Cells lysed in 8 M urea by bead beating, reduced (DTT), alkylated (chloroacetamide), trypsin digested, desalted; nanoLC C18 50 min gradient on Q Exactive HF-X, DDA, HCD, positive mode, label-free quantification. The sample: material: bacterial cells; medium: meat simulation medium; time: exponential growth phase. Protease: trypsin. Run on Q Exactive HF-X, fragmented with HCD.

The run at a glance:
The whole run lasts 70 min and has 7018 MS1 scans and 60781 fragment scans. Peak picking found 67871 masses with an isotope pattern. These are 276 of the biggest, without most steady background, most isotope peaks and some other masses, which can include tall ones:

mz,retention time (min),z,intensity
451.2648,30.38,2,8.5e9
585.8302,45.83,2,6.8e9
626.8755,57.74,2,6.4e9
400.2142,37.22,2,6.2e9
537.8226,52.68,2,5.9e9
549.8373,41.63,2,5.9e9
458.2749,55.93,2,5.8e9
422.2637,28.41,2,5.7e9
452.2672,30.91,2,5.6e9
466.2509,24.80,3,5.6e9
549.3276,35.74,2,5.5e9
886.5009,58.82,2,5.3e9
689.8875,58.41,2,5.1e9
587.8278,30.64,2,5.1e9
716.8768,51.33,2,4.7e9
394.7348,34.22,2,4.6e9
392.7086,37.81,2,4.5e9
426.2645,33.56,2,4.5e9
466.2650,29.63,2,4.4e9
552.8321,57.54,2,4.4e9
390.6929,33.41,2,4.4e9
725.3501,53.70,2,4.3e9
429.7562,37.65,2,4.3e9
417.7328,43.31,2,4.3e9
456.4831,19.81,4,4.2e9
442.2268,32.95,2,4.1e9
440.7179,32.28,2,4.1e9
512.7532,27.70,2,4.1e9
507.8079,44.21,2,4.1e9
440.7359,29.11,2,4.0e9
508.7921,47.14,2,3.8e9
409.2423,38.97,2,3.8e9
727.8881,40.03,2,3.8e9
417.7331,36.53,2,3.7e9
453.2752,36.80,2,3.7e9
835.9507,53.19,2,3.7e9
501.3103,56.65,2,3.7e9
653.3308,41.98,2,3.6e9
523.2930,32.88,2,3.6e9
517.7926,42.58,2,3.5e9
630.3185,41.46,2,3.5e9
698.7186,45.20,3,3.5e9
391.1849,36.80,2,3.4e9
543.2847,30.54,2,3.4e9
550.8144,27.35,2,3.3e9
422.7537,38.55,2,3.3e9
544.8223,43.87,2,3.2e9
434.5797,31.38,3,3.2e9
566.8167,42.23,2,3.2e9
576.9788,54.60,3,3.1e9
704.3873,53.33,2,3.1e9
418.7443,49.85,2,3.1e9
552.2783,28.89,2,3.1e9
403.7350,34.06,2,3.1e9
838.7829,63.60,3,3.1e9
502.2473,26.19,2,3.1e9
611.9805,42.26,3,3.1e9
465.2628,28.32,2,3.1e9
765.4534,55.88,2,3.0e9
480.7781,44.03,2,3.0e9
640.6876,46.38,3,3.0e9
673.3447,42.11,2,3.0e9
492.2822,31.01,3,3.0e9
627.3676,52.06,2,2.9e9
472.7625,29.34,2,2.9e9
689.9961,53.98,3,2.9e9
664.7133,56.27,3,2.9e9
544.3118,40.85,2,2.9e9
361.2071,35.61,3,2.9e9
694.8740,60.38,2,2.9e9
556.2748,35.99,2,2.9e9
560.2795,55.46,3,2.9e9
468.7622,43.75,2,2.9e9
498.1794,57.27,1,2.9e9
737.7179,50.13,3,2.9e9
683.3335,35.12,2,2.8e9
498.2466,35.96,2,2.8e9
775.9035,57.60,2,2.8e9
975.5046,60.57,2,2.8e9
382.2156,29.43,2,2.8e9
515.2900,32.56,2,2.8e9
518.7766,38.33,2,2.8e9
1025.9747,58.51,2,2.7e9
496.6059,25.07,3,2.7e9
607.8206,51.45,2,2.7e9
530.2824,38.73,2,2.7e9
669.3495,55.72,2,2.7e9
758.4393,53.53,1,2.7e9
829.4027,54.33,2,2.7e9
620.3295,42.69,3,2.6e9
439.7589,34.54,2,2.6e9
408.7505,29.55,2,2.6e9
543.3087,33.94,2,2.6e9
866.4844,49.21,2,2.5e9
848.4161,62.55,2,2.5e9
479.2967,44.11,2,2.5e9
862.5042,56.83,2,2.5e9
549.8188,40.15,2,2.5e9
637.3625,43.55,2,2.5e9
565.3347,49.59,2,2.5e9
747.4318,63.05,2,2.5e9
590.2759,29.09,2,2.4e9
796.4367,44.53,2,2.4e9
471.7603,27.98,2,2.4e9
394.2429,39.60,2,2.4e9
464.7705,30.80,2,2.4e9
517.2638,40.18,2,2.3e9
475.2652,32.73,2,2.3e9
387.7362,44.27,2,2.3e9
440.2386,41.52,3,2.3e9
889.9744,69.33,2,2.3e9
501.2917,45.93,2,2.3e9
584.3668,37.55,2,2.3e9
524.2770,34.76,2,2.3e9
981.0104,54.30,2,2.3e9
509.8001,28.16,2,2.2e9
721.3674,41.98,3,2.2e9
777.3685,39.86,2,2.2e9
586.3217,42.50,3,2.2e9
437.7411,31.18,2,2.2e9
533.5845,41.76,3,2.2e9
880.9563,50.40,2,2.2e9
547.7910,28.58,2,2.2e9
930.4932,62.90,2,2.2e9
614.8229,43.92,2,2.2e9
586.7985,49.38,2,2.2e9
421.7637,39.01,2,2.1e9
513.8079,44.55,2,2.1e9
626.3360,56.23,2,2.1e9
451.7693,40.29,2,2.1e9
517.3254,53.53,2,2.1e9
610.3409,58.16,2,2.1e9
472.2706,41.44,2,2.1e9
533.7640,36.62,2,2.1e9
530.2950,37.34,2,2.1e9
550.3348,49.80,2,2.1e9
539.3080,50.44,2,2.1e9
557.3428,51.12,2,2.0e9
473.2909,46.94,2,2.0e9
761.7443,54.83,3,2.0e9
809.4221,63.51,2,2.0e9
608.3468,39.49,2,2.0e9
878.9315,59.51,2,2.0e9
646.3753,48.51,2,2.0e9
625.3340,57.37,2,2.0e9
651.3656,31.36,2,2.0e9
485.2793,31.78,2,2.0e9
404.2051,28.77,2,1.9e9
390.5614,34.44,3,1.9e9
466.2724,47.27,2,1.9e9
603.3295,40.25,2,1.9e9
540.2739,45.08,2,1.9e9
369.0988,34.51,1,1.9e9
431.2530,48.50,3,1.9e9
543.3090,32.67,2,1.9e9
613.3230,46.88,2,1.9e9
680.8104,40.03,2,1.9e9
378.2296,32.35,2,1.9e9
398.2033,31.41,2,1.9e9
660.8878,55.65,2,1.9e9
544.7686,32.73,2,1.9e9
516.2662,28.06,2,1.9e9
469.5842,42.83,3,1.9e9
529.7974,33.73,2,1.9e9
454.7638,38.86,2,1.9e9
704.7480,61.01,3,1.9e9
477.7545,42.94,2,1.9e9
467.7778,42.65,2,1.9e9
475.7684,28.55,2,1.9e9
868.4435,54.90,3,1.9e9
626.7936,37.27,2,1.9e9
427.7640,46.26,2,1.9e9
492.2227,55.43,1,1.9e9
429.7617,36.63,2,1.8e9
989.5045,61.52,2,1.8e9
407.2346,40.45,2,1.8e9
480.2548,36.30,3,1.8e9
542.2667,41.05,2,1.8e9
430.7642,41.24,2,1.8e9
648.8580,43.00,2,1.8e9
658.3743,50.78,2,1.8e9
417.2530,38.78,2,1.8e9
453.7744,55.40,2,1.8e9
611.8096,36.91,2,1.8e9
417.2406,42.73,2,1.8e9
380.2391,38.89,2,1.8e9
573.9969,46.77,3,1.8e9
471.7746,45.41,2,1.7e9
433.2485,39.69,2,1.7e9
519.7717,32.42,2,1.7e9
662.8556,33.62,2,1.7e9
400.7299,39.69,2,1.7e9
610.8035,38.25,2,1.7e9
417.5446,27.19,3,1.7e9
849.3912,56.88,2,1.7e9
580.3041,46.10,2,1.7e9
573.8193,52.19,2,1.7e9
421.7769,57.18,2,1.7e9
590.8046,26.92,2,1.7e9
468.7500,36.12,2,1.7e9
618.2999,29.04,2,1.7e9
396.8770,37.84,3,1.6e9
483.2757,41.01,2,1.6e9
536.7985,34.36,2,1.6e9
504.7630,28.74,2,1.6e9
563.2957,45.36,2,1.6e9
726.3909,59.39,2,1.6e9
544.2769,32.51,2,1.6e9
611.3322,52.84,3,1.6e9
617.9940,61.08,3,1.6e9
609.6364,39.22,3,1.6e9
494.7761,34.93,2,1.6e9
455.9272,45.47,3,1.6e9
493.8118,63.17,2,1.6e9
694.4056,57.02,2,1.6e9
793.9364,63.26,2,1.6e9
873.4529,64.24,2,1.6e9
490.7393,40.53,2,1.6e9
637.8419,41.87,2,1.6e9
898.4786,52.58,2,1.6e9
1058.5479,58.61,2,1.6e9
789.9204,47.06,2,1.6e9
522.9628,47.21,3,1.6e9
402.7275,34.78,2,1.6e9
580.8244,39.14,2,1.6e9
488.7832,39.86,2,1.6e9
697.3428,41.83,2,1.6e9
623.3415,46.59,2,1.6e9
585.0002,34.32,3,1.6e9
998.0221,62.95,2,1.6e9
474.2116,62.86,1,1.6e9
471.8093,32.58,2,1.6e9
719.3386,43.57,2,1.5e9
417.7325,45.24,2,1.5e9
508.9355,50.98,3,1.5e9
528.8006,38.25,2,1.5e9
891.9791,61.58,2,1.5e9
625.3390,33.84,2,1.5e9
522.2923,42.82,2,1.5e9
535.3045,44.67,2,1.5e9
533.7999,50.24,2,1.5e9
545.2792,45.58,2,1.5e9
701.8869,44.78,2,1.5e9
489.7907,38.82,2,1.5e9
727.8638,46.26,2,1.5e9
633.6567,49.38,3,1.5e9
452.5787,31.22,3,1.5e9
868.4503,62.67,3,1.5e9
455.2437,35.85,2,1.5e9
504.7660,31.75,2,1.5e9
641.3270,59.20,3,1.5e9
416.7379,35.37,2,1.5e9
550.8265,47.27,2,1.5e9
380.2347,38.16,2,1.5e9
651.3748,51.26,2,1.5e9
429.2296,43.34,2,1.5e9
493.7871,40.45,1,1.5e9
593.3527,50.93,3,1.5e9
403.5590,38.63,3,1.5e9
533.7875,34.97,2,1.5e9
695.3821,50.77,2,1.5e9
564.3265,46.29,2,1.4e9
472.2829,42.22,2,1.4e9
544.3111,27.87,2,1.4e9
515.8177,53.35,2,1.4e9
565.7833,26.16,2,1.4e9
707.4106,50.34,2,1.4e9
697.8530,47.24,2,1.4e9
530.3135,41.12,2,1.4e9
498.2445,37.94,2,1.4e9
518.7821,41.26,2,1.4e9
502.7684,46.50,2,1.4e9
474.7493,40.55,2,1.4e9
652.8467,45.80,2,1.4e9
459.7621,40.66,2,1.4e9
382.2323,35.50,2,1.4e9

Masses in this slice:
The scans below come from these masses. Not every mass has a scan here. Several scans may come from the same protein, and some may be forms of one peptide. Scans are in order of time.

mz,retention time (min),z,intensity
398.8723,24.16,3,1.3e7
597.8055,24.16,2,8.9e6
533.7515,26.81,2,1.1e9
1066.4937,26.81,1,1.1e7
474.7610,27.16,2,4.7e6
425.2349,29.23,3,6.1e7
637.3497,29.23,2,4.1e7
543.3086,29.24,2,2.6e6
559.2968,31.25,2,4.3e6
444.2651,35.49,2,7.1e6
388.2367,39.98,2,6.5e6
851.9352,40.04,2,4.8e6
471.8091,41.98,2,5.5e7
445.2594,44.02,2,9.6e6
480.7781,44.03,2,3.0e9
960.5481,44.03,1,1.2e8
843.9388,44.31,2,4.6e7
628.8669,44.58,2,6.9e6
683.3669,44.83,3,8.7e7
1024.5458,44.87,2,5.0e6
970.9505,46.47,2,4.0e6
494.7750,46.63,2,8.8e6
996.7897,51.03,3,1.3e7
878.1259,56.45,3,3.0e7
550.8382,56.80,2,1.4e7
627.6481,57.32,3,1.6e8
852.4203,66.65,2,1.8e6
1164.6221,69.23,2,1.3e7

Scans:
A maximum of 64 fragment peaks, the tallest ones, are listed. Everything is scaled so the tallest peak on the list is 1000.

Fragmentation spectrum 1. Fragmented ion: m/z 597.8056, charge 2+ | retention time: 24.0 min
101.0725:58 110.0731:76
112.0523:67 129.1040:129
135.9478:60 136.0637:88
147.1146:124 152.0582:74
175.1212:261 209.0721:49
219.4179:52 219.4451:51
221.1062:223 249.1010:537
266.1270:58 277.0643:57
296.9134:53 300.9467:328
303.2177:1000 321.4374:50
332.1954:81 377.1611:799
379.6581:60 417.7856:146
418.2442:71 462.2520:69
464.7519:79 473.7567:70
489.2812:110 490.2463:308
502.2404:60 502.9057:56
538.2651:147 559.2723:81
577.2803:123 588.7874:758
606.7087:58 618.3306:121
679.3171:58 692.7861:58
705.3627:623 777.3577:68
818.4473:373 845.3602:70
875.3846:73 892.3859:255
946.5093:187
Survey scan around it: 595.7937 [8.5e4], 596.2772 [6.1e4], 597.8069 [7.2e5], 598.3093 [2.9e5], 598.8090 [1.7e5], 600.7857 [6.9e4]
Leading candidate: [-17.0265]-QHQLSEADKR, probability 99%
Source protein: 16S rRNA (cytosine(967)-C(5))-methyltransferase (rsmB, A0AB35FYH1)
Peak assignments: imm. Q (101.0725) | imm. H (110.0731) | y1 (175.1212) | a2 (221.1062) | b2 (249.1010) | internal-HQ (266.1270) | y2 (303.2177) | b3 (377.1611) | y3 (418.2442) | a4 (462.2520) | y8-18^2 (464.7519) | y8^2 (473.7567) | y4 (489.2812) | b4 (490.2463) | b5-18 (559.2723) | b5 (577.2803) | y5 (618.3306) | y6 (705.3627) | b7 (777.3577) | y7 (818.4473) | b8 (892.3859) | y8 (946.5093)

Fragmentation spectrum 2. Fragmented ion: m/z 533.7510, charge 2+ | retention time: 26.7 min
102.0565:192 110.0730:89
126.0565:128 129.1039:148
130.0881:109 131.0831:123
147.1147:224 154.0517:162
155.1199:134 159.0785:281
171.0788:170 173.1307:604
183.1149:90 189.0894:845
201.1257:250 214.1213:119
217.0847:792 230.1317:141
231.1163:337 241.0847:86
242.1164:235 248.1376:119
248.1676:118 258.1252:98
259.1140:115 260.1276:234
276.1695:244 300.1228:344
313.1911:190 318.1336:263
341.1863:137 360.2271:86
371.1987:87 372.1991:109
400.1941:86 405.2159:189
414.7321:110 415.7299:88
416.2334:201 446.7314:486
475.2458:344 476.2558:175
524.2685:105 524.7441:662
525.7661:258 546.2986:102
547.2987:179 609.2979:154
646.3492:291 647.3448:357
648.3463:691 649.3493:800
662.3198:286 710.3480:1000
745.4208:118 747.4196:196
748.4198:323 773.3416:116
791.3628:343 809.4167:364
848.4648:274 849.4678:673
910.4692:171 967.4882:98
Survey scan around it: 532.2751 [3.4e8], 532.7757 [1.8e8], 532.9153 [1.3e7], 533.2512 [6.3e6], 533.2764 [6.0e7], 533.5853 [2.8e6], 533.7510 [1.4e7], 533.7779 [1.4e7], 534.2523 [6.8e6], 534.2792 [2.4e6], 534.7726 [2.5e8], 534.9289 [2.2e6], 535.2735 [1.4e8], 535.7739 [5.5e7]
Leading candidate: QFEEGAETR, probability 90%
Source protein: Trigger factor (tig, A0AB35FYB7)
Peak assignments: imm. E (102.0565) | b2-18 (258.1252) | b2-17 (259.1140) | y2 (276.1695) | y3 (405.2159) | y4 (476.2558) | p-18^2 (524.7441) | y6 (662.3198) | y7 (791.3628)
Probable co-eluting peptide: SETVTADNVK [z=2] - y1 (147.1147) | b2 (217.0847) | b3 (318.1336) | y3 (360.2271) | y5 (546.2986) | y6 (647.3448)

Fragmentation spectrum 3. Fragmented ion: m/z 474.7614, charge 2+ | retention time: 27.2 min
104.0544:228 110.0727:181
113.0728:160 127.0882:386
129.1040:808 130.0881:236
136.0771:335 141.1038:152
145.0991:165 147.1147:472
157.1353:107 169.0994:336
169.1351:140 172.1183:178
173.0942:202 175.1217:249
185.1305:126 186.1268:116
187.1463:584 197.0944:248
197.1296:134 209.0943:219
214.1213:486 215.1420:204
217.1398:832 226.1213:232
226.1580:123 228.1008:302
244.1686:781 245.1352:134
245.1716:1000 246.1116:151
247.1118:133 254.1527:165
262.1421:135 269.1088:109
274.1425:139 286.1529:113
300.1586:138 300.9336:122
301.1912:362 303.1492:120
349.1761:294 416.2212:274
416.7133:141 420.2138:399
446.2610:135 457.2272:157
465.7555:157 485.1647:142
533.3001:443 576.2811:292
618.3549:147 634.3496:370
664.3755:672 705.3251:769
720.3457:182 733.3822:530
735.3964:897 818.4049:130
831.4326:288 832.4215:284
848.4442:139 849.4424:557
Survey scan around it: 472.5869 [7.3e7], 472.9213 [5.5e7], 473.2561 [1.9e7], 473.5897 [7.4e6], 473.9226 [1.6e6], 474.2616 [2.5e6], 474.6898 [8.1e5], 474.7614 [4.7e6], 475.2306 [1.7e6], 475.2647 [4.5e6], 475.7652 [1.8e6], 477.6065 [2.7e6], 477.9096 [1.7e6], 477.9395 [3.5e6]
Leading candidate: VNTTLASDK, probability 99%
Source protein: 16S rRNA (cytosine(967)-C(5))-methyltransferase (rsmB, A0AB35FYH1)
Peak assignments: y1-18 (129.1040) | y1-17 (130.0881) | y1 (147.1147) | a2 (186.1268) | b2-17 (197.0944) | b2 (214.1213) | y2 (262.1421) | y3 (349.1761) | b4 (416.2212) | y8-17^2 (416.7133) | y4 (420.2138) | p-18^2 (465.7555) | y5 (533.3001) | y6 (634.3496) | y7 (735.3964) | y8-18 (831.4326) | y8-17 (832.4215) | y8 (849.4424)

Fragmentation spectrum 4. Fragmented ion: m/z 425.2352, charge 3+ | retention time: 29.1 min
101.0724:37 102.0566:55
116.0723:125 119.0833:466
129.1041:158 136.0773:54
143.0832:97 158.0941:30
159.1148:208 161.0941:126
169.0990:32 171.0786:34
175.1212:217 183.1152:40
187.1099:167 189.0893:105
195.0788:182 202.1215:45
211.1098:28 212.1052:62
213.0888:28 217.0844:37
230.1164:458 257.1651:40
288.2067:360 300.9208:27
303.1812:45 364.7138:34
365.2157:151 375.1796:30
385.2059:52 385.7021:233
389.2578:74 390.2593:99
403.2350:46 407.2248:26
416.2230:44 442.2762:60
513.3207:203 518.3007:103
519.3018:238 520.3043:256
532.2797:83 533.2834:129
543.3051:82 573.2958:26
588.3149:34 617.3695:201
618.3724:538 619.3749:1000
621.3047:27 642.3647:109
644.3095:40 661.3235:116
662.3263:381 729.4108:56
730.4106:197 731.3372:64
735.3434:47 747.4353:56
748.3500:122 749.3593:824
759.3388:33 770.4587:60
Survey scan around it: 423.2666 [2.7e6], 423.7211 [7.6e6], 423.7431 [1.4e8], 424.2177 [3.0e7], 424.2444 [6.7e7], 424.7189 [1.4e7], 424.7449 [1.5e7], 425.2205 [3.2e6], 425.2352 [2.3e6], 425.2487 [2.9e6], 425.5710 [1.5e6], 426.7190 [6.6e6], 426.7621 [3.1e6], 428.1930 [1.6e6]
Leading candidate: STSDIKEPIQR, probability 90%
Source protein: 16S rRNA (cytosine(967)-C(5))-methyltransferase (rsmB, A0AB35FYH1)
Peak assignments: imm. Q (101.0724) | imm. E (102.0566) | y1-17 (158.0941) | a2 (161.0941) | b2-18 (171.0786) | y1 (175.1212) | b2 (189.0893) | y4^2 (257.1651) | y2 (303.1812) | y7^2 (442.2762) | y4 (513.3207) | y9^2 (543.3051) | y5 (642.3647) | y6 (770.4587)

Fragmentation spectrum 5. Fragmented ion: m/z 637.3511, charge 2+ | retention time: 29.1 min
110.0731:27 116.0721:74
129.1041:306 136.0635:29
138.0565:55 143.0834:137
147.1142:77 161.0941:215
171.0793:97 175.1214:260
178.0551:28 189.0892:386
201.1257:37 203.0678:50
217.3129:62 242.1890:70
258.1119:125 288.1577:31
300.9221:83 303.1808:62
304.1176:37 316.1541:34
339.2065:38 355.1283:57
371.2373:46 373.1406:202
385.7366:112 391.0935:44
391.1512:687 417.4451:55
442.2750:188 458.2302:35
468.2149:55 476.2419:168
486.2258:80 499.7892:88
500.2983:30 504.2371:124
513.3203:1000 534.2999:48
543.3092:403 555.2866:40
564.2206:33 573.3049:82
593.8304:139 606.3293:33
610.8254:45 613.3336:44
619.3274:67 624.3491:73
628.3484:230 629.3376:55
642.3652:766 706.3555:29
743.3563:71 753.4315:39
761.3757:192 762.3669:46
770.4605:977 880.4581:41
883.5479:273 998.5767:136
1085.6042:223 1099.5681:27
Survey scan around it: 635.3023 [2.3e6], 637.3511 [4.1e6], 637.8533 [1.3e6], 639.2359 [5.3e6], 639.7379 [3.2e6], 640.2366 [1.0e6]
The same neutral mass as scan 4, at another charge and at about the same time. The peaks in common include scan 4's b2, y1, y2, y4, y5, y6, y7^2 and y9^2.
Leading candidate: STSDIKEPIQR, probability 99%
Source protein: 16S rRNA (cytosine(967)-C(5))-methyltransferase (rsmB, A0AB35FYH1)
Peak assignments: a2 (161.0941) | b2-18 (171.0793) | y1 (175.1214) | b2 (189.0892) | internal-SD (203.0678) | internal-IK (242.1890) | b3-18 (258.1119) | y2 (303.1808) | internal-TSD (304.1176) | internal-SDI (316.1541) | internal-PIQ (339.2065) | b4-18 (373.1406) | y6^2 (385.7366) | b4 (391.1512) | y7^2 (442.2750) | a5 (476.2419) | b5-18 (486.2258) | y8^2 (499.7892) | b5 (504.2371) | y4 (513.3203) | y9-18^2 (534.2999) | y9^2 (543.3092) | y10^2 (593.8304) | y5-18 (624.3491) | p-18^2 (628.3484) | y5 (642.3652) | b7-18 (743.3563) | y6-17 (753.4315) | b7 (761.3757) | y6 (770.4605) | y7 (883.5479) | y8 (998.5767) | y9 (1085.6042) | b10 (1099.5681)

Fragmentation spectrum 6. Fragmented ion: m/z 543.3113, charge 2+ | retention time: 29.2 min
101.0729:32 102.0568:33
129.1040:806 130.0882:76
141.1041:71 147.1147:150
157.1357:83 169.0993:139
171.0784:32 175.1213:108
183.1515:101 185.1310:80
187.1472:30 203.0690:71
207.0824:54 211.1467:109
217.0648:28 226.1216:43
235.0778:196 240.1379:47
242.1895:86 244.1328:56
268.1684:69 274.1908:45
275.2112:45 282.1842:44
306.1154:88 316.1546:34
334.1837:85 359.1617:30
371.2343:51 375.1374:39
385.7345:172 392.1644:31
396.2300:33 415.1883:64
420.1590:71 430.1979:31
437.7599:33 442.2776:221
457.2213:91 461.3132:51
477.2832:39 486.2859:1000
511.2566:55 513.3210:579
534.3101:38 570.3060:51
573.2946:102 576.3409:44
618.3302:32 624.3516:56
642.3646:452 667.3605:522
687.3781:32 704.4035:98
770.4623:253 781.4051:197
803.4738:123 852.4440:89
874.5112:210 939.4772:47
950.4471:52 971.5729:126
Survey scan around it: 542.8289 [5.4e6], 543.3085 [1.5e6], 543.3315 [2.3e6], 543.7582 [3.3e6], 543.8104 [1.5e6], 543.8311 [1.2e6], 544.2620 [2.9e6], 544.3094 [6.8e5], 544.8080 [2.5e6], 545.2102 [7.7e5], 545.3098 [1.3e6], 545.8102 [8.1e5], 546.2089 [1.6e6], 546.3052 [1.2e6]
Compared with scan 4, the neutral mass is about 188.08 Da lighter. The two peak together, so the shorter may have broken off the longer in the ion source. The peaks in common include scan 4's y1, y4, y5, y6 and y7^2.
Leading candidate: SDIKEPIQR, probability 98%
Source protein: 16S rRNA (cytosine(967)-C(5))-methyltransferase (rsmB, A0AB35FYH1)
Peak assignments: imm. Q (101.0729) | imm. E (102.0568) | y1 (175.1213) | b2 (203.0690) | b3 (316.1546) | internal-IKE (371.2343) | y6^2 (385.7345) | y7^2 (442.2776) | y4 (513.3210) | b5 (573.2946) | y5-18 (624.3516) | y5 (642.3646) | y6 (770.4623)

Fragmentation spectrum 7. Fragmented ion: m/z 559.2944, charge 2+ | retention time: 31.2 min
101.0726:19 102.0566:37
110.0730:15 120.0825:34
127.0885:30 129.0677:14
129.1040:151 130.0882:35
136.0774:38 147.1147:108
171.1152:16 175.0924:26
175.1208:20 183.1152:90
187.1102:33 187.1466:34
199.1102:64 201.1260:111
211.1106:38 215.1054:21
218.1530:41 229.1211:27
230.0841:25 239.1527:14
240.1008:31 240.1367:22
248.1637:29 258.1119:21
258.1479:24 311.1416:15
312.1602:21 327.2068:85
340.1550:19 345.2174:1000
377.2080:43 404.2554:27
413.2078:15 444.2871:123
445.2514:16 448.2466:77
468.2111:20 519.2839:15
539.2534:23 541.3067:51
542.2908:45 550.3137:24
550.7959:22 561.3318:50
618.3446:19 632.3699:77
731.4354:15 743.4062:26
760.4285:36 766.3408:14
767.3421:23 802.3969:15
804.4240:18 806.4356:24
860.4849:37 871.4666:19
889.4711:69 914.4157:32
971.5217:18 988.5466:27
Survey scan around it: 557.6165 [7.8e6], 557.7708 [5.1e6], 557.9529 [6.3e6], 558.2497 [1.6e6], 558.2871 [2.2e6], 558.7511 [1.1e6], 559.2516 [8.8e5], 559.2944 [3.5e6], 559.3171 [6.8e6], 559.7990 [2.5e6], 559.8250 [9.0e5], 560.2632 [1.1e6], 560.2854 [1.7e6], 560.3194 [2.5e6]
Leading candidate: EVEQALATEK, probability 90%
Source protein: 16S rRNA (cytosine(967)-C(5))-methyltransferase (rsmB, A0AB35FYH1)
Peak assignments: imm. Q (101.0726) | a1 (102.0566) | y1-18 (129.1040) | y1-17 (130.0882) | y1 (147.1147) | a2 (201.1260) | b2-18 (211.1106) | b2 (229.1211) | y2-18 (258.1479) | b3-18 (340.1550) | y3 (377.2080) | y4 (448.2466) | b4-18 (468.2111) | b5-18 (539.2534) | y5 (561.3318) | y6 (632.3699) | y7-17 (743.4062) | y7 (760.4285) | y8-18 (871.4666) | y8 (889.4711) | y9-17 (971.5217) | y9 (988.5466)

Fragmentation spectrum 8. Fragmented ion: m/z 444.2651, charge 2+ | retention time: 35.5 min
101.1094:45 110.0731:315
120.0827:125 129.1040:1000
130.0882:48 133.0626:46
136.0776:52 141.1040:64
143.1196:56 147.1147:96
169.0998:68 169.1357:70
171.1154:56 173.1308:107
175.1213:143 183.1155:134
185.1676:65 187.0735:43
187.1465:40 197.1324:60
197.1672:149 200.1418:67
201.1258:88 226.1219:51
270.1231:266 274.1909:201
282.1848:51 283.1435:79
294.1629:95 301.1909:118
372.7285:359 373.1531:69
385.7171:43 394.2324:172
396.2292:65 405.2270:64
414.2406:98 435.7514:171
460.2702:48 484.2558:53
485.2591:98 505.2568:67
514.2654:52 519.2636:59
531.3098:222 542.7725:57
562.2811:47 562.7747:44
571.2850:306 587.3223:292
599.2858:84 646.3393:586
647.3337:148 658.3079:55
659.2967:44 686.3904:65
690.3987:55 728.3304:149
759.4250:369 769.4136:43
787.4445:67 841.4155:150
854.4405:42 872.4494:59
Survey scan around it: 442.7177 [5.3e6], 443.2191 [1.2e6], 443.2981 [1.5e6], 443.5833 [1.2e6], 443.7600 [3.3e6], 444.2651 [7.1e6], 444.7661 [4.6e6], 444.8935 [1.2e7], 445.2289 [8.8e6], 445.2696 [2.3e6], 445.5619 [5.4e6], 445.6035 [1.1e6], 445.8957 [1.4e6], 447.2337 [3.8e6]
Leading candidate: KIDAWVR, probability 99%
Source protein: 16S rRNA (cytosine(967)-C(5))-methyltransferase (rsmB, A0AB35FYH1)
Peak assignments: a1 (101.1094) | y1 (175.1213) | y2 (274.1909) | internal-DAW (373.1531) | p-17^2 (435.7514) | y3 (460.2702) | y4 (531.3098) | y5 (646.3393) | y6 (759.4250)

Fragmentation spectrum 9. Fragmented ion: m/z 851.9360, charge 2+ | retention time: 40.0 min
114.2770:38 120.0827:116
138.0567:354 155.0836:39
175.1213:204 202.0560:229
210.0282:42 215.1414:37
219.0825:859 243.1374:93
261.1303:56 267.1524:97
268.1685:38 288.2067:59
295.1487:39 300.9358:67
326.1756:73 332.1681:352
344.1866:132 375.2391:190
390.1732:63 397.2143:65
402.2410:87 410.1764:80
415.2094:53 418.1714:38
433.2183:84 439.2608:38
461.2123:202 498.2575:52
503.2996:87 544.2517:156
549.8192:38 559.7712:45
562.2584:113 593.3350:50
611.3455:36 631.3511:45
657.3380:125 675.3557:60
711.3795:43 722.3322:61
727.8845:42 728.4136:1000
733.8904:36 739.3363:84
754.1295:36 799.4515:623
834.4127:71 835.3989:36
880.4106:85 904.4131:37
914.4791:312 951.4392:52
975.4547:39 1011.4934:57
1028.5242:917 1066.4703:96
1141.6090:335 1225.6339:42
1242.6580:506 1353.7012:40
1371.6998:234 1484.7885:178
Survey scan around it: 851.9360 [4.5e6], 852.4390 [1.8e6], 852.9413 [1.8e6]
Leading candidate: AM[+15.9949]LETINDAPQQSIR, probability 99%
Source protein: 16S rRNA (cytosine(967)-C(5))-methyltransferase (rsmB, A0AB35FYH1)
Peak assignments: b2-64 (155.0836) | y1 (175.1213) | internal-TI (215.1414) | b2 (219.0825) | internal-LE (243.1374) | internal-M[+15.9949]L (261.1303) | b3-64 (268.1685) | y2 (288.2067) | internal-LET-18 (326.1756) | b3 (332.1681) | internal-LET (344.1866) | y3 (375.2391) | internal-M[+15.9949]LE (390.1732) | b4-64 (397.2143) | a4 (433.2183) | b4 (461.2123) | y4 (503.2996) | b5-18 (544.2517) | b5 (562.2584) | b6-64 (611.3455) | b6-18 (657.3380) | y6 (728.4136) | y13-18^2 (733.8904) | y7 (799.4515) | b8 (904.4131) | y8 (914.4791) | b9 (975.4547) | y9-17 (1011.4934) | y9 (1028.5242) | y10 (1141.6090) | y11-17 (1225.6339) | y11 (1242.6580) | y12-18 (1353.7012) | y12 (1371.6998) | y13 (1484.7885)

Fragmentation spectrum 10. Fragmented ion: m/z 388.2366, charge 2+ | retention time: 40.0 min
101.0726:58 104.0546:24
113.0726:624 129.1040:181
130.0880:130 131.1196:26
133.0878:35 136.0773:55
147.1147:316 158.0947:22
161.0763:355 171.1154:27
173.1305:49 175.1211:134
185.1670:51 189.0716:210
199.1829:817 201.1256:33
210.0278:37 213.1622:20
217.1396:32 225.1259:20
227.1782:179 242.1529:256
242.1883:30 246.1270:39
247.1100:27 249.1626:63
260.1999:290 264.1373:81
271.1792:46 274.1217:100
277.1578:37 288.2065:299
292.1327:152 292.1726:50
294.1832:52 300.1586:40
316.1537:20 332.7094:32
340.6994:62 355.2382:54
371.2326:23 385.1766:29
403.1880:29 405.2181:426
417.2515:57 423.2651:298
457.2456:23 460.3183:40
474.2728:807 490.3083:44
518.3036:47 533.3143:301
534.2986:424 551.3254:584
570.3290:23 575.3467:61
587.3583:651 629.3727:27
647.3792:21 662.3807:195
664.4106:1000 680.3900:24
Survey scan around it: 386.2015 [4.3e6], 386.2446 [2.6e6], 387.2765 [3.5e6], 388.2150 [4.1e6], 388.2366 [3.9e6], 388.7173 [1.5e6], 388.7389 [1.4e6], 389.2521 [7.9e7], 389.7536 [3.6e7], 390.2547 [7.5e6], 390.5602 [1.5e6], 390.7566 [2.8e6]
Leading candidate: LSDSLLK, probability 85%; alternatively IDSSIIK, probability 5%
More than one sequence is compatible with the scan.
Source protein: Trigger factor (tig, A0AB35FYB7)
Peak assignments, taking the likeliest candidate: y1-18 (129.1040) | y1-17 (130.0880) | y1 (147.1147) | a2 (173.1305) | b2 (201.1256) | y2-18 (242.1883) | y2 (260.1999) | b3 (316.1537) | b4-18 (385.1766) | b4 (403.1880) | y4 (460.3183) | y5 (575.3467) | y6 (662.3807)

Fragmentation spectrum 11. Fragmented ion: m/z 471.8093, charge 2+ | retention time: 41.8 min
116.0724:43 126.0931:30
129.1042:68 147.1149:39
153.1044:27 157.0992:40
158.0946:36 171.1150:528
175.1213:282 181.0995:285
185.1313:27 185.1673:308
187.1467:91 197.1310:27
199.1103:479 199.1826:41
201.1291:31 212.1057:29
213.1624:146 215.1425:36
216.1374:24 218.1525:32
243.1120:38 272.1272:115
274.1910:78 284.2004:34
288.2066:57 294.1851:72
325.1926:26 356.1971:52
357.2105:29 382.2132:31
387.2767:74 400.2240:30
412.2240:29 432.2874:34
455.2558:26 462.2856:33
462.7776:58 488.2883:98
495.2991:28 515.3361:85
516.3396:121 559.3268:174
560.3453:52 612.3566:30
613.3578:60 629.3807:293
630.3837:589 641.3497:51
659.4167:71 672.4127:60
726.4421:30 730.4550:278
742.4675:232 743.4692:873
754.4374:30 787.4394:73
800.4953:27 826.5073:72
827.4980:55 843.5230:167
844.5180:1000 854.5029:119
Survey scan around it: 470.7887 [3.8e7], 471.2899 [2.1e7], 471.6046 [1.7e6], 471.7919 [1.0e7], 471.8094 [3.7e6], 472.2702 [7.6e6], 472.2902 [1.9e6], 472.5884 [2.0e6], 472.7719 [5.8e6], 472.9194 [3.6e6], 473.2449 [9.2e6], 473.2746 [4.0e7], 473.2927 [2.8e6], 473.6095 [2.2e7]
Leading candidate: VLAVQTLAK, probability 99%
Source protein: 16S rRNA (cytosine(967)-C(5))-methyltransferase (rsmB, A0AB35FYH1)
Peak assignments: y1-18 (129.1042) | y1 (147.1149) | a2 (185.1673) | b2 (213.1624) | y2 (218.1525) | b3 (284.2004) | y4 (432.2874) | y5 (560.3453) | y6 (659.4167) | y7 (730.4550) | y8-17 (826.5073)
Probable co-eluting peptide: VGDLAAEIR [z=2] - b2 (157.0992) | y1 (175.1213) | b3 (272.1272) | y2 (288.2066) | y4 (488.2883) | y5 (559.3268) | y6 (672.4127) | y7 (787.4394)

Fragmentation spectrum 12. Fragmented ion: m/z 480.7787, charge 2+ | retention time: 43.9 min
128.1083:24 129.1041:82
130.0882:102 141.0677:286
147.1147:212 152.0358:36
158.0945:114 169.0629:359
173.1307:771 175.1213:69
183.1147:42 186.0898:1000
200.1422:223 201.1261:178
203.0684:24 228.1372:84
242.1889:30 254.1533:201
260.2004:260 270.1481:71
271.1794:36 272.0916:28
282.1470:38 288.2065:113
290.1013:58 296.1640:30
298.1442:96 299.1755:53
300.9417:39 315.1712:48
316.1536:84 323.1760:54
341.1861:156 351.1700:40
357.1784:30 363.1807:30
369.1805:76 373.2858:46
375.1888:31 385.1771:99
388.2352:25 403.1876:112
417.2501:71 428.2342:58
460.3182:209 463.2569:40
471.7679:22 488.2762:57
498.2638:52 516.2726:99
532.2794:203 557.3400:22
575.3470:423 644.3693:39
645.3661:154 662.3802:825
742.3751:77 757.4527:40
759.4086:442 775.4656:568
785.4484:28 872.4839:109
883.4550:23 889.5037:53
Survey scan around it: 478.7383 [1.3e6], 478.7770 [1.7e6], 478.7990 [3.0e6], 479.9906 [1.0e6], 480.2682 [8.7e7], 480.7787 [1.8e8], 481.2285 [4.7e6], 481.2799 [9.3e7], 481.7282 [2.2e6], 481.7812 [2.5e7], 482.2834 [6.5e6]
Relative to scan 10, this peptide measures about 185.08 Da heavier. Shared peaks include that scan's y1, y2, y4, y5 and y6.
Leading candidate: ANLSDSLLK, probability 99%
Source protein: Trigger factor (tig, A0AB35FYB7)
Peak assignments: y1-18 (129.1041) | y1-17 (130.0882) | y1 (147.1147) | a2 (158.0945) | b2-17 (169.0629) | b2 (186.0898) | internal-NL-28 (200.1422) | internal-SD (203.0684) | internal-NL (228.1372) | y2-18 (242.1889) | y2 (260.2004) | a3 (271.1794) | internal-SDS-18 (272.0916) | b3-17 (282.1470) | internal-SDS (290.1013) | internal-LSD-18 (298.1442) | b3 (299.1755) | internal-LSD (316.1536) | b4-17 (369.1805) | y3 (373.2858) | y7^2 (388.2352) | internal-LSDS (403.1876) | y4 (460.3182) | p-18^2 (471.7679) | y5-18 (557.3400) | y5 (575.3470) | y6-18 (644.3693) | y6 (662.3802) | y7-18 (757.4527) | y7 (775.4656) | y8-17 (872.4839) | y8 (889.5037)
Probable co-eluting peptide: SLNIDEIR [z=2] - y1 (175.1213) | b2 (201.1261) | y2 (288.2065) | b3 (315.1712) | y3 (417.2501) | y4 (532.2794) | y5 (645.3661) | y6 (759.4086)

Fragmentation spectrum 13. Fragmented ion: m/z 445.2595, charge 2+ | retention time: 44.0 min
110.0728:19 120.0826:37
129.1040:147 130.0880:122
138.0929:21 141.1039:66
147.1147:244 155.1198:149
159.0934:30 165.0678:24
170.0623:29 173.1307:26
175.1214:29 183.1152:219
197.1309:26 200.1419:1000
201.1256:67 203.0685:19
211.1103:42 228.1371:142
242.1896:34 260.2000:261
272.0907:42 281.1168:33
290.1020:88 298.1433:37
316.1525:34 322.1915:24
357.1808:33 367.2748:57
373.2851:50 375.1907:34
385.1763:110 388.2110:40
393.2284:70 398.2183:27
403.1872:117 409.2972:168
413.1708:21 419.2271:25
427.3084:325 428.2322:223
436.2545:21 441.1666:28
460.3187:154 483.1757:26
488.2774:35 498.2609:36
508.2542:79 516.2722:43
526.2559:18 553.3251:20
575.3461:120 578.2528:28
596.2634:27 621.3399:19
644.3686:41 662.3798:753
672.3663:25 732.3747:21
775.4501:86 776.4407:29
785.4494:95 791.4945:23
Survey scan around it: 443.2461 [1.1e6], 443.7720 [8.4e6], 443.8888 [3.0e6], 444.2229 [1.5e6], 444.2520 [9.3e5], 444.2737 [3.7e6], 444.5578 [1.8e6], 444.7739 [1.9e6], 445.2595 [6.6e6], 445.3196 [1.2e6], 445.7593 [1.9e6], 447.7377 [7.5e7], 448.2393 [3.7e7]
Relative to scan 12, this peptide measures about 71.04 Da lighter. The two peak together, so the shorter may have broken off the longer in the ion source. Recurring here: that scan's y1, y2, y3, y4, y5 and y6. Moved by the same mass: scan 12's b3 to 228.1371 (b2 here).
Leading candidate: NLSDSLLK, probability 99%
Source protein: Trigger factor (tig, A0AB35FYB7)
Peak assignments: y1-18 (129.1040) | y1-17 (130.0880) | y1 (147.1147) | internal-LS-28 (173.1307) | internal-LS-18 (183.1152) | a2 (200.1419) | internal-LS (201.1256) | internal-SD (203.0685) | b2-17 (211.1103) | b2 (228.1371) | y2-18 (242.1896) | y2 (260.2000) | internal-SDS-18 (272.0907) | internal-SDS (290.1020) | b3-17 (298.1433) | internal-LSD (316.1525) | y3 (373.2851) | internal-LSDS (403.1872) | b4-17 (413.1708) | p-18^2 (436.2545) | y4 (460.3187) | y5 (575.3461) | y6-18 (644.3686) | y6 (662.3798)

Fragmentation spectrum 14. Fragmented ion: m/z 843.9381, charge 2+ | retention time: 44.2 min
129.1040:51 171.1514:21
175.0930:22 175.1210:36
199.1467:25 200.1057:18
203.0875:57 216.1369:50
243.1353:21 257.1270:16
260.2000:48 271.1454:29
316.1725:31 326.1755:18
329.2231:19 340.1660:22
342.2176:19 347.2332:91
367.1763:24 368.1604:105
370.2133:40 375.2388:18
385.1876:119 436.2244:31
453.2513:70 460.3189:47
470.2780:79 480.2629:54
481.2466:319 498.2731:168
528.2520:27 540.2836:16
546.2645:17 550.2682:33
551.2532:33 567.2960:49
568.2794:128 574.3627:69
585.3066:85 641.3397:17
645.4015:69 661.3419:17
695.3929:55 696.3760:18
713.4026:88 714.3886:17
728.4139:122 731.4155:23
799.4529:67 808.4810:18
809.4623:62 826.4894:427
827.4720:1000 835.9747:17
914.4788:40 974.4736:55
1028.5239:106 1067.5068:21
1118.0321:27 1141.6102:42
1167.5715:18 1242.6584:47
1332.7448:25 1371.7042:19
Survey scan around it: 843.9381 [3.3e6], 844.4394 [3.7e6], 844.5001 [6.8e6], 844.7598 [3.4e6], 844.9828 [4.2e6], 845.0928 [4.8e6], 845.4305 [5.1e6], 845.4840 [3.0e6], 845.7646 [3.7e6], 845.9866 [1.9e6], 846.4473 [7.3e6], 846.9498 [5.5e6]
Relative to scan 9, this peptide measures about 16.00 Da lighter. The peaks in common include that scan's y3, y6, y7, y8, y9, y10, y11 and y12. Moved by the same mass: that scan's b2 to 203.0875, b3 to 316.1725, b5 to 546.2645.
Leading candidate: AMLETINDAPQQSIR, probability 90%
Source protein: 16S rRNA (cytosine(967)-C(5))-methyltransferase (rsmB, A0AB35FYH1)
Peak assignments: a2 (175.0930) | y1 (175.1210) | b2 (203.0875) | b3 (316.1725) | y3 (375.2388) | b5-18 (528.2520) | b5 (546.2645) | b6-18 (641.3397) | y6 (728.4139) | y7 (799.4529) | y8 (914.4788) | y9 (1028.5239) | y10 (1141.6102) | y11 (1242.6584) | y12 (1371.7042)

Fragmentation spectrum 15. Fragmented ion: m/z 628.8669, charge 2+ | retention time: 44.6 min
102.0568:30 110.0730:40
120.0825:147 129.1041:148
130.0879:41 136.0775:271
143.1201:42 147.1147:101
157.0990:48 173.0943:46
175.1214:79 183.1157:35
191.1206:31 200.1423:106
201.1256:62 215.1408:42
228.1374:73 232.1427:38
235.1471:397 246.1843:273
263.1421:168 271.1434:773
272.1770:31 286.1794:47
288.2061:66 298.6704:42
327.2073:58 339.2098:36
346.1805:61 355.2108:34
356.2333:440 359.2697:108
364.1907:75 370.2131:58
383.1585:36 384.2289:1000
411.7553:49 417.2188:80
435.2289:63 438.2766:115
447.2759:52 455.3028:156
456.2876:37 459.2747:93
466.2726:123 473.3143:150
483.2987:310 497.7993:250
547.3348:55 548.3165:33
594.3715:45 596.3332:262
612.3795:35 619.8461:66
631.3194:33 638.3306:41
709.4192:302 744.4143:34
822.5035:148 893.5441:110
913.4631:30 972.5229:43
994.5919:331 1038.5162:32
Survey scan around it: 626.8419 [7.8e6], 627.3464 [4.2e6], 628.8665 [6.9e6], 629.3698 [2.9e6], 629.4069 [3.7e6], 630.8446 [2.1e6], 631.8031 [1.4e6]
Leading candidate: YVTAILHNIGR, probability 99%
Source protein: 16S rRNA (cytosine(967)-C(5))-methyltransferase (rsmB, A0AB35FYH1)
Peak assignments: imm. H (110.0730) | imm. Y (136.0775) | y1 (175.1214) | y2 (232.1427) | a2 (235.1471) | b2 (263.1421) | internal-TAI (286.1794) | y5^2 (298.6704) | b3-18 (346.1805) | y6^2 (355.2108) | b3 (364.1907) | y7^2 (411.7553) | b4-18 (417.2188) | b4 (435.2289) | y8^2 (447.2759) | y4 (459.2747) | y9^2 (497.7993) | y10^2 (547.3348) | b5 (548.3165) | y5 (596.3332) | y6 (709.4192) | y7 (822.5035) | y8 (893.5441) | y9 (994.5919)

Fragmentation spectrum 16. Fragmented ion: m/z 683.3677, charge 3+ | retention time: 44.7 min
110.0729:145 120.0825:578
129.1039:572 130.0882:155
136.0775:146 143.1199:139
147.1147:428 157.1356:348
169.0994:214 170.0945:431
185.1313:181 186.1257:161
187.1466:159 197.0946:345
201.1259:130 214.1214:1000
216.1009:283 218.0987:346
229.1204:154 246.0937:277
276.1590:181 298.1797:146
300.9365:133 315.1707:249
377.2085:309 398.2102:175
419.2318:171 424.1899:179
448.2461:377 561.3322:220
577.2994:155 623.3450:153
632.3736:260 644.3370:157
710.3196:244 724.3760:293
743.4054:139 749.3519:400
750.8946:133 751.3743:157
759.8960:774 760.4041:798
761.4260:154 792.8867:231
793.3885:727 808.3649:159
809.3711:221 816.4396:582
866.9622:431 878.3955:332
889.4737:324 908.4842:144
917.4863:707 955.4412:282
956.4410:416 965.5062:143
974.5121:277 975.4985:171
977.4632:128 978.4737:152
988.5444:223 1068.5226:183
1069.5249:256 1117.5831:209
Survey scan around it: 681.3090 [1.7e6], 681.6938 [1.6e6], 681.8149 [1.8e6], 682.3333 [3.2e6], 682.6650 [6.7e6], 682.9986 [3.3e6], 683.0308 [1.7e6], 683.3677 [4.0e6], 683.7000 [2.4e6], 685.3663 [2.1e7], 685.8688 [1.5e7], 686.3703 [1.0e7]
Leading candidate: VNTTLASDKEVEQALATEK as its M+1 isotope, probability 99%
Source protein: 16S rRNA (cytosine(967)-C(5))-methyltransferase (rsmB, A0AB35FYH1)
Peak assignments: y1-18 (129.1039) | y1-17 (130.0882) | y1 (147.1147) | internal-LA-28 (157.1356) | internal-LA (185.1313) | a2 (186.1257) | b2-17 (197.0946) | internal-EV-28 (201.1259) | b2 (214.1214) | internal-NT (216.1009) | internal-EV (229.1204) | y2 (276.1590) | b3 (315.1707) | y3 (377.2085) | b4-18 (398.2102) | y4 (448.2461) | y5 (561.3322) | y11^2 (623.3450) | y6 (632.3736) | b12^2 (644.3370) | y13^2 (724.3760) | y7-17 (743.4054) | y14-18^2 (750.8946) | y14^2 (759.8960) | y14^2 M+1 (760.4041) | y15^2 (816.4396) | y16^2 (866.9622) | y8 (889.4737) | y17-18^2 (908.4842) | y17^2 (917.4863) | y18-18^2 (965.5062) | y18^2 (974.5121) | y9 (988.5444) | y10 (1117.5831)

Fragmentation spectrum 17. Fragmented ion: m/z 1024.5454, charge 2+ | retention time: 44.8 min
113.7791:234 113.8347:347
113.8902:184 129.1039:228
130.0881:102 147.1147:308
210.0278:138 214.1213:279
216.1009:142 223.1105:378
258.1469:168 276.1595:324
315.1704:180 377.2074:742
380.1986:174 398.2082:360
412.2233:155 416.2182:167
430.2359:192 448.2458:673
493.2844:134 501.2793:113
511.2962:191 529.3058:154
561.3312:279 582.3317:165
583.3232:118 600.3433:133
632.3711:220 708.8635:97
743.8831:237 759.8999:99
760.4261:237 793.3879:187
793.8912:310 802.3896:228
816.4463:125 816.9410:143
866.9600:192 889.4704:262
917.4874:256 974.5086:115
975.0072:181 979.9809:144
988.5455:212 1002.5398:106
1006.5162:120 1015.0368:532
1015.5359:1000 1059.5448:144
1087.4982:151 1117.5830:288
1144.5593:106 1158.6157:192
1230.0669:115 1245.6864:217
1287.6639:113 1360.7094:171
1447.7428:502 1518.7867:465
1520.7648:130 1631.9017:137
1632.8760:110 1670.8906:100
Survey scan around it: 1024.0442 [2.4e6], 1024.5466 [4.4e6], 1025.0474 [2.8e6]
Leading candidate: VNTTLASDKEVEQALATEK as its M+1 isotope, probability 99%
Source protein: 16S rRNA (cytosine(967)-C(5))-methyltransferase (rsmB, A0AB35FYH1)
Peak assignments: y1-18 (129.1039) | y1-17 (130.0881) | y1 (147.1147) | b2 (214.1213) | internal-NT (216.1009) | y2-18 (258.1469) | y2 (276.1595) | b3 (315.1704) | y3 (377.2074) | b4-18 (398.2082) | b4 (416.2182) | y4-18 (430.2359) | y4 (448.2458) | b5-18 (511.2962) | b5 (529.3058) | y5 (561.3312) | b6-18 (582.3317) | b6-17 (583.3232) | b6 (600.3433) | y6 (632.3711) | b14^2 (743.8831) | y14^2 (759.8999) | y7 (760.4261) | y15^2 (816.4463) | y15^2 M+1 (816.9410) | y16^2 (866.9600) | y8 (889.4704) | y17^2 (917.4874) | y18^2 (974.5086) | y18^2 M+1 (975.0072) | y9 (988.5455) | p-18^2 (1015.0368) | p-17^2 (1015.5359) | b10 (1059.5448) | y10 (1117.5830) | b11 (1158.6157) | y11 (1245.6864) | b12 (1287.6639) | y12 (1360.7094) | y13 (1447.7428) | y14 (1518.7867) | b16 (1670.8906)

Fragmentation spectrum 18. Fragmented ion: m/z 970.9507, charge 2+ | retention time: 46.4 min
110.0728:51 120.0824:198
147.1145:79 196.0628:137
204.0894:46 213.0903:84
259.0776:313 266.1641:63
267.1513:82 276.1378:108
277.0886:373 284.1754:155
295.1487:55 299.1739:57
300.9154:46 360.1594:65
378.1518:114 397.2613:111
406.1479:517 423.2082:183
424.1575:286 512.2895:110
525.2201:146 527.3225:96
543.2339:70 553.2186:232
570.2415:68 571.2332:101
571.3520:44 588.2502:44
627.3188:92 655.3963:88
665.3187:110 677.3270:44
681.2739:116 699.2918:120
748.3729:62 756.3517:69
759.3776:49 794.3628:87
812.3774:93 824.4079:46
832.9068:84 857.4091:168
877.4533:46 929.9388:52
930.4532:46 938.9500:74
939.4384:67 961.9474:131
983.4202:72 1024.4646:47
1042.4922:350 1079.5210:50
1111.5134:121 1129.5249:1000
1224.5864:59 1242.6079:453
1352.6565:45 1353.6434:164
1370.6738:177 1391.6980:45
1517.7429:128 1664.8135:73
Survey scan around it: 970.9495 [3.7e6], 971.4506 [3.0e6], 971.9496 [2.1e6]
Leading candidate: EM[+15.9949]FFQISGQTEDDLHK, probability 99%
Source protein: Trigger factor (tig, A0AB35FYB7)
Peak assignments: imm. H (110.0728) | imm. F (120.0824) | y1 (147.1145) | b2-64 (213.0903) | b2-18 (259.0776) | y2-18 (266.1641) | y2-17 (267.1513) | internal-FQ (276.1378) | b2 (277.0886) | y2 (284.1754) | internal-FF (295.1487) | b3-64 (360.1594) | y3 (397.2613) | b3-18 (406.1479) | internal-FFQ (423.2082) | b3 (424.1575) | y4 (512.2895) | a4 (543.2339) | b4-18 (553.2186) | internal-M[+15.9949]FFQ (570.2415) | b4 (571.2332) | y5 (627.3188) | y12-17^2 (677.3270) | b5-18 (681.2739) | b5 (699.2918) | b6-64 (748.3729) | y13^2 (759.3776) | b6-18 (794.3628) | b6 (812.3774) | y14^2 (832.9068) | y7 (857.4091) | p-64^2 (938.9500) | p-18^2 (961.9474) | y9 (1042.4922) | y10-18 (1111.5134) | y10 (1129.5249) | y11 (1242.6079) | y12-18 (1352.6565) | y12-17 (1353.6434) | y12 (1370.6738) | y13 (1517.7429) | y14 (1664.8135)

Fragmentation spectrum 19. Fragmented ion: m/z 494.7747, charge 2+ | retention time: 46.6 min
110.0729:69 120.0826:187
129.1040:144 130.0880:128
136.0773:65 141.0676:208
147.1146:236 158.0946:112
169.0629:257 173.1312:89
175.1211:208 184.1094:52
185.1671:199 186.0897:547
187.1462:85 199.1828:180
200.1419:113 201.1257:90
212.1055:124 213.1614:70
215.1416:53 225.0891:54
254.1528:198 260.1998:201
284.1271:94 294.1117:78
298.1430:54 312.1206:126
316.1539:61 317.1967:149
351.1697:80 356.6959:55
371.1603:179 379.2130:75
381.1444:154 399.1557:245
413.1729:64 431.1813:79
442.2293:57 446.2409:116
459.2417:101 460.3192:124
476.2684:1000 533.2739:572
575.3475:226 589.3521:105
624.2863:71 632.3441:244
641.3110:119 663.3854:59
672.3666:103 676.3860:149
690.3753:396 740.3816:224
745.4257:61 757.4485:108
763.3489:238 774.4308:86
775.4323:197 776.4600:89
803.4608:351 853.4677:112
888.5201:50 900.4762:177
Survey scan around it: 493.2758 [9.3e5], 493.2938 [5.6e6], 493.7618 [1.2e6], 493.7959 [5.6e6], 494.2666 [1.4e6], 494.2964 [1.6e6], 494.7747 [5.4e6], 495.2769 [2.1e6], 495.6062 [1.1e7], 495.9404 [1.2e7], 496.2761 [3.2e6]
Relative to scan 12, this peptide measures about 27.99 Da heavier. Shared peaks include scan 12's b2, y1, y2, y4 and y5. Moved by the same mass: that scan's y6 to 690.3753, y7 to 803.4608.
Leading candidate: ANLS[+27.9949]DSLLK, probability 90%
Source protein: Trigger factor (tig, A0AB35FYB7)
Peak assignments: y1-18 (129.1040) | y1-17 (130.0880) | y1 (147.1146) | a2 (158.0946) | b2-17 (169.0629) | b2 (186.0897) | y2 (260.1998) | internal-DSL-18 (298.1430) | internal-DSL (316.1539) | internal-LS[+27.9949]DS (431.1813) | y4 (460.3192) | y5 (575.3475) | y6-18 (672.3666) | y6 (690.3753) | y7 (803.4608) | y8-17 (900.4762)

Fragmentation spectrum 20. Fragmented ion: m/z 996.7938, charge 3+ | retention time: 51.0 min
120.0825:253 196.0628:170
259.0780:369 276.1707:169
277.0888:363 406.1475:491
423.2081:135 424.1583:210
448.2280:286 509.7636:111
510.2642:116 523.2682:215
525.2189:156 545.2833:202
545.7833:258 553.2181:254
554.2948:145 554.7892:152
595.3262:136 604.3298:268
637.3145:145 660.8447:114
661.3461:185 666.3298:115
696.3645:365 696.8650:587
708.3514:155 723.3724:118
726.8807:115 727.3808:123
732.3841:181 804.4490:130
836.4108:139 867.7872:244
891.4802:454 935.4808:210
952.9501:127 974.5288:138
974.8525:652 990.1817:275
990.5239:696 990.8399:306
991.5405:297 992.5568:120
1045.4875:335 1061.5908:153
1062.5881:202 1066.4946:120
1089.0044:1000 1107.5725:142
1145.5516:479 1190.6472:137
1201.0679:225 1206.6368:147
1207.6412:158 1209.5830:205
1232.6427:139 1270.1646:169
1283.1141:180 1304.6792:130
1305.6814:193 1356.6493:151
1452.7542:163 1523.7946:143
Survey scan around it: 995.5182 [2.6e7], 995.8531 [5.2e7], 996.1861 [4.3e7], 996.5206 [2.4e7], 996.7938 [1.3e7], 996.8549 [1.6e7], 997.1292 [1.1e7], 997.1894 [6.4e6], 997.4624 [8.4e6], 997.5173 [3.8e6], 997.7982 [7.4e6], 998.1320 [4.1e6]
Against scan 18, the neutral mass is about 1047.47 Da heavier. Shared peaks include that scan's b2 and b3. Moved by the same mass, divided by the ion's charge: that scan's y13^2 to 1283.1141 (y22^2 here), y14^2 to 1356.6493 (y23^2 here).
Leading candidate: EM[+15.9949]FFQISGQTEDDLHKQFEEGAETR, probability 90%
Source protein: Trigger factor (tig, A0AB35FYB7)
Peak assignments: imm. F (120.0825) | b2-18 (259.0780) | y2 (276.1707) | b2 (277.0888) | b3-18 (406.1475) | internal-FFQ (423.2081) | b3 (424.1583) | b4-18 (553.2181) | y11^2 (666.3298) | y16^2 (952.9501) | y18^2 (1045.4875) | y9 (1066.4946) | y19^2 (1089.0044) | y20^2 (1145.5516) | y21-17^2 (1201.0679) | y21^2 (1209.5830) | y22^2 (1283.1141) | y23^2 (1356.6493)
Probable co-eluting peptide: ATGGVHNAQVTAVNAAAFDQAVSSLRPM[+15.9949]GK [z=3] - y4 (448.2280) | b6 (523.2682) | y5 (604.3298) | b7 (637.3145) | b8 (708.3514) | y7 (804.4490) | b9 (836.4108) | y8 (891.4802) | b10 (935.4808) | y10 (1061.5908) | b12 (1107.5725) | b13 (1206.6368) | y12 (1304.6792)

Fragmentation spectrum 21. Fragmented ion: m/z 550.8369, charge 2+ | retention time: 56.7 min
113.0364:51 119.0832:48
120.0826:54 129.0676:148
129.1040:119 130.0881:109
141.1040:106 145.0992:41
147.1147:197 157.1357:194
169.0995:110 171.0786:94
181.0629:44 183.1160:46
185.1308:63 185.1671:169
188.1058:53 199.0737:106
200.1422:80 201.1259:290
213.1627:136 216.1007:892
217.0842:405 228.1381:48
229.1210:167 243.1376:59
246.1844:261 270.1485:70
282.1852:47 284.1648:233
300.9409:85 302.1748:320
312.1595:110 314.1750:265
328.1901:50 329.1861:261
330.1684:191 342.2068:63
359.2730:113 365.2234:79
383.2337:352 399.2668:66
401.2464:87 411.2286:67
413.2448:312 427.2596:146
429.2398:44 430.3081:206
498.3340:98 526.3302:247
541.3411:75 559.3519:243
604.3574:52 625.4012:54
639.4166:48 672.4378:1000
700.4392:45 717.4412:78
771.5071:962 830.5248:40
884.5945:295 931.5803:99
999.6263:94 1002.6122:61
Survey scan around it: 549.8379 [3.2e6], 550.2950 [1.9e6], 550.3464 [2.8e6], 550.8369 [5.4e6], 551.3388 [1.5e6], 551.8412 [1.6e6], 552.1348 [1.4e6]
Leading candidate: TN[+0.9840]LVLEAIVK, probability 98%
Source protein: Trigger factor (tig, A0AB35FYB7)
Peak assignments: y1-18 (129.1040) | y1-17 (130.0881) | y1 (147.1147) | internal-AI-28 (157.1357) | internal-AI (185.1308) | internal-LV-28 (185.1671) | b2-18 (199.0737) | internal-N[+0.9840]L-28 (201.1259) | internal-LV (213.1627) | b2 (217.0842) | internal-N[+0.9840]L (229.1210) | internal-LE (243.1376) | y2 (246.1844) | a3 (302.1748) | b3-18 (312.1595) | internal-LEA (314.1750) | internal-N[+0.9840]LV (328.1901) | b3 (330.1684) | internal-VLE (342.2068) | y3 (359.2730) | a4 (401.2464) | b4-18 (411.2286) | internal-VLEA (413.2448) | internal-LEAI (427.2596) | b4 (429.2398) | y4 (430.3081) | y5-18 (541.3411) | y5 (559.3519) | y6 (672.4378) | y7 (771.5071) | y8 (884.5945) | y9 (999.6263)

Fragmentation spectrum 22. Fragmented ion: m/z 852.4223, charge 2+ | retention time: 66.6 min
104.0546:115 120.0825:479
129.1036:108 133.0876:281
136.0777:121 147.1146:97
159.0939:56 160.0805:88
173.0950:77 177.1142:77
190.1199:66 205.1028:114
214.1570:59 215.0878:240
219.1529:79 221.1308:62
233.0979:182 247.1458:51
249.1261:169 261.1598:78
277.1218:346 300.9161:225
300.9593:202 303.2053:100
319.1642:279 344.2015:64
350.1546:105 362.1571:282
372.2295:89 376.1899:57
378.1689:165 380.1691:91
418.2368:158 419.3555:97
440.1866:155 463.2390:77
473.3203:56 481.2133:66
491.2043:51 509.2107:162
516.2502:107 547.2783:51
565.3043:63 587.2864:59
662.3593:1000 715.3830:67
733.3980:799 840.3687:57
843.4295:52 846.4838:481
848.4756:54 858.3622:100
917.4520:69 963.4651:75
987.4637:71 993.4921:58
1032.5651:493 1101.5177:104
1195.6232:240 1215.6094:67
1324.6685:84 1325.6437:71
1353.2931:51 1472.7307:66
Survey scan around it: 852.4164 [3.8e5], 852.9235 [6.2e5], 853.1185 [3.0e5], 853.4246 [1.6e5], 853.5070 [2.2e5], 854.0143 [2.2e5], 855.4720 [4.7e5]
Leading candidate: MTFEYWLAPFVGDK, probability 99%
Source protein: 16S rRNA (cytosine(967)-C(5))-methyltransferase (rsmB, A0AB35FYH1)
Peak assignments: imm. M (104.0546) | imm. F (120.0825) | y1-18 (129.1036) | imm. Y (136.0777) | y1 (147.1146) | imm. W (159.0939) | a2 (205.1028) | b2-18 (215.0878) | internal-FV-28 (219.1529) | internal-TF-28 (221.1308) | b2 (233.0979) | internal-FV (247.1458) | internal-TF (249.1261) | internal-FE (277.1218) | y3 (319.1642) | internal-PFV (344.2015) | internal-YW (350.1546) | b3-18 (362.1571) | internal-TFE (378.1689) | b3 (380.1691) | y4 (418.2368) | internal-FEY (440.1866) | internal-YWL (463.2390) | b4-18 (491.2043) | b4 (509.2107) | internal-PFVGD (516.2502) | y5 (565.3043) | y6 (662.3593) | y7-18 (715.3830) | y7 (733.3980) | y8 (846.4838) | b6 (858.3622) | y9 (1032.5651) | y10 (1195.6232) | y11 (1324.6685)

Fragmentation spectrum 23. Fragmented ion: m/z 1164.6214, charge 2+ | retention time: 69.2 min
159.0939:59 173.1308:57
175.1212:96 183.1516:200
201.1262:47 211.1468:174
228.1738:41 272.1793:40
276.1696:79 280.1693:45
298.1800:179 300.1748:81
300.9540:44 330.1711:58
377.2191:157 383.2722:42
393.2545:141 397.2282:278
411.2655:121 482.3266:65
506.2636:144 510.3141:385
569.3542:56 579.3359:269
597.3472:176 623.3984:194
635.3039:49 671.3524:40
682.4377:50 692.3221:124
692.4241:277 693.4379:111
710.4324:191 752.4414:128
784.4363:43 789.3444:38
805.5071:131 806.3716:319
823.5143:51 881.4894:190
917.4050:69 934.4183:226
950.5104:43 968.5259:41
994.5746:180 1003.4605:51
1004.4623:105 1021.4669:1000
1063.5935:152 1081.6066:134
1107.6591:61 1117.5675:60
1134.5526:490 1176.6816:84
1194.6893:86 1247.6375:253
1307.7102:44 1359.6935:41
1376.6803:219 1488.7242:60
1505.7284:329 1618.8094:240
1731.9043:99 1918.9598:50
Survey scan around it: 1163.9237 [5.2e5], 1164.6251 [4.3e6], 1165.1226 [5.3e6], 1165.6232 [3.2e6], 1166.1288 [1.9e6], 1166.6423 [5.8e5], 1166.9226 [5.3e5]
Leading candidate: SLPIWLIEELISQNGEETTR, probability 99%
Source protein: 16S rRNA (cytosine(967)-C(5))-methyltransferase (rsmB, A0AB35FYH1)
Peak assignments: imm. W (159.0939) | a2 (173.1308) | y1 (175.1212) | internal-LP-28 (183.1516) | b2 (201.1262) | internal-LP (211.1468) | internal-IW-28 (272.1793) | y2 (276.1696) | b3-18 (280.1693) | b3 (298.1800) | internal-IW (300.1748) | y3 (377.2191) | a4 (383.2722) | b4-18 (393.2545) | internal-PIW (397.2282) | b4 (411.2655) | y4 (506.2636) | internal-LPIW (510.3141) | a5 (569.3542) | b5-18 (579.3359) | b5 (597.3472) | internal-PIWLI (623.3984) | y5 (635.3039) | a6 (682.4377) | b6-18 (692.4241) | b6 (710.4324) | internal-PIWLIE (752.4414) | y7-17 (789.3444) | b7-18 (805.5071) | y7 (806.3716) | b7 (823.5143) | y8-17 (917.4050) | y9-18 (1003.4605) | y9 (1021.4669) | b9-18 (1063.5935) | b9 (1081.6066) | y10 (1134.5526) | b10-18 (1176.6816) | b10 (1194.6893) | y11 (1247.6375) | y12 (1376.6803) | y13 (1505.7284) | y14 (1618.8094) | y15 (1731.9043)

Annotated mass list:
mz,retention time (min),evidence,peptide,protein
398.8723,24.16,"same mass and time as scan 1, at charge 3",[-17.0265]-QHQLSEADKR,rsmB
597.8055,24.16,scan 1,[-17.0265]-QHQLSEADKR,rsmB
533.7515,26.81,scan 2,QFEEGAETR,tig
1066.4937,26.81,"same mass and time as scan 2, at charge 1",QFEEGAETR,tig
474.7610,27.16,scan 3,VNTTLASDK,rsmB
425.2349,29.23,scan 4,STSDIKEPIQR,rsmB
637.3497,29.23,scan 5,STSDIKEPIQR,rsmB
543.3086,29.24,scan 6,SDIKEPIQR,rsmB
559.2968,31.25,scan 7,EVEQALATEK,rsmB
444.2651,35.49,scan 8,KIDAWVR,rsmB
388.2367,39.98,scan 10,LSDSLLK,tig
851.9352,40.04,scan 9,AM[+15.9949]LETINDAPQQSIR,rsmB
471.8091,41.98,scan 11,VLAVQTLAK,rsmB
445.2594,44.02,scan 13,NLSDSLLK,tig
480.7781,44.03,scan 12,ANLSDSLLK,tig
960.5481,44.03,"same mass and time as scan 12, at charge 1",ANLSDSLLK,tig
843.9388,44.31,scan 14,AMLETINDAPQQSIR,rsmB
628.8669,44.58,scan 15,YVTAILHNIGR,rsmB
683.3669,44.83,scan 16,VNTTLASDKEVEQALATEK as its M+1 isotope,rsmB
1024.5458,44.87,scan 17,VNTTLASDKEVEQALATEK as its M+1 isotope,rsmB
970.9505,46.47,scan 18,EM[+15.9949]FFQISGQTEDDLHK,tig
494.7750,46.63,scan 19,ANLS[+27.9949]DSLLK,tig
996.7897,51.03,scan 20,EM[+15.9949]FFQISGQTEDDLHKQFEEGAETR,tig
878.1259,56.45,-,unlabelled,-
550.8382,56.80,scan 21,TN[+0.9840]LVLEAIVK,tig
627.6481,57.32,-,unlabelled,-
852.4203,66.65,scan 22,MTFEYWLAPFVGDK,rsmB
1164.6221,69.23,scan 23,SLPIWLIEELISQNGEETTR,rsmB

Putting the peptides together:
- Scans 1, 3, 4, 5, 6, 7, 8, 9, 11, 14, 15, 16, 17, 22 and 23: 12 peptides of 16S rRNA (cytosine(967)-C(5))-methyltransferase (rsmB, A0AB35FYH1). These scans cover residues 13-21, 38-47, 61-81, 121-131, 136-146 and 152-205 of its 453 residues.
- Scans 2, 10, 12, 13, 18, 19, 20 and 21: 7 peptides of Trigger factor (tig, A0AB35FYB7). These scans cover residues 337-361, 364-373 and 404-412 of its 431 residues.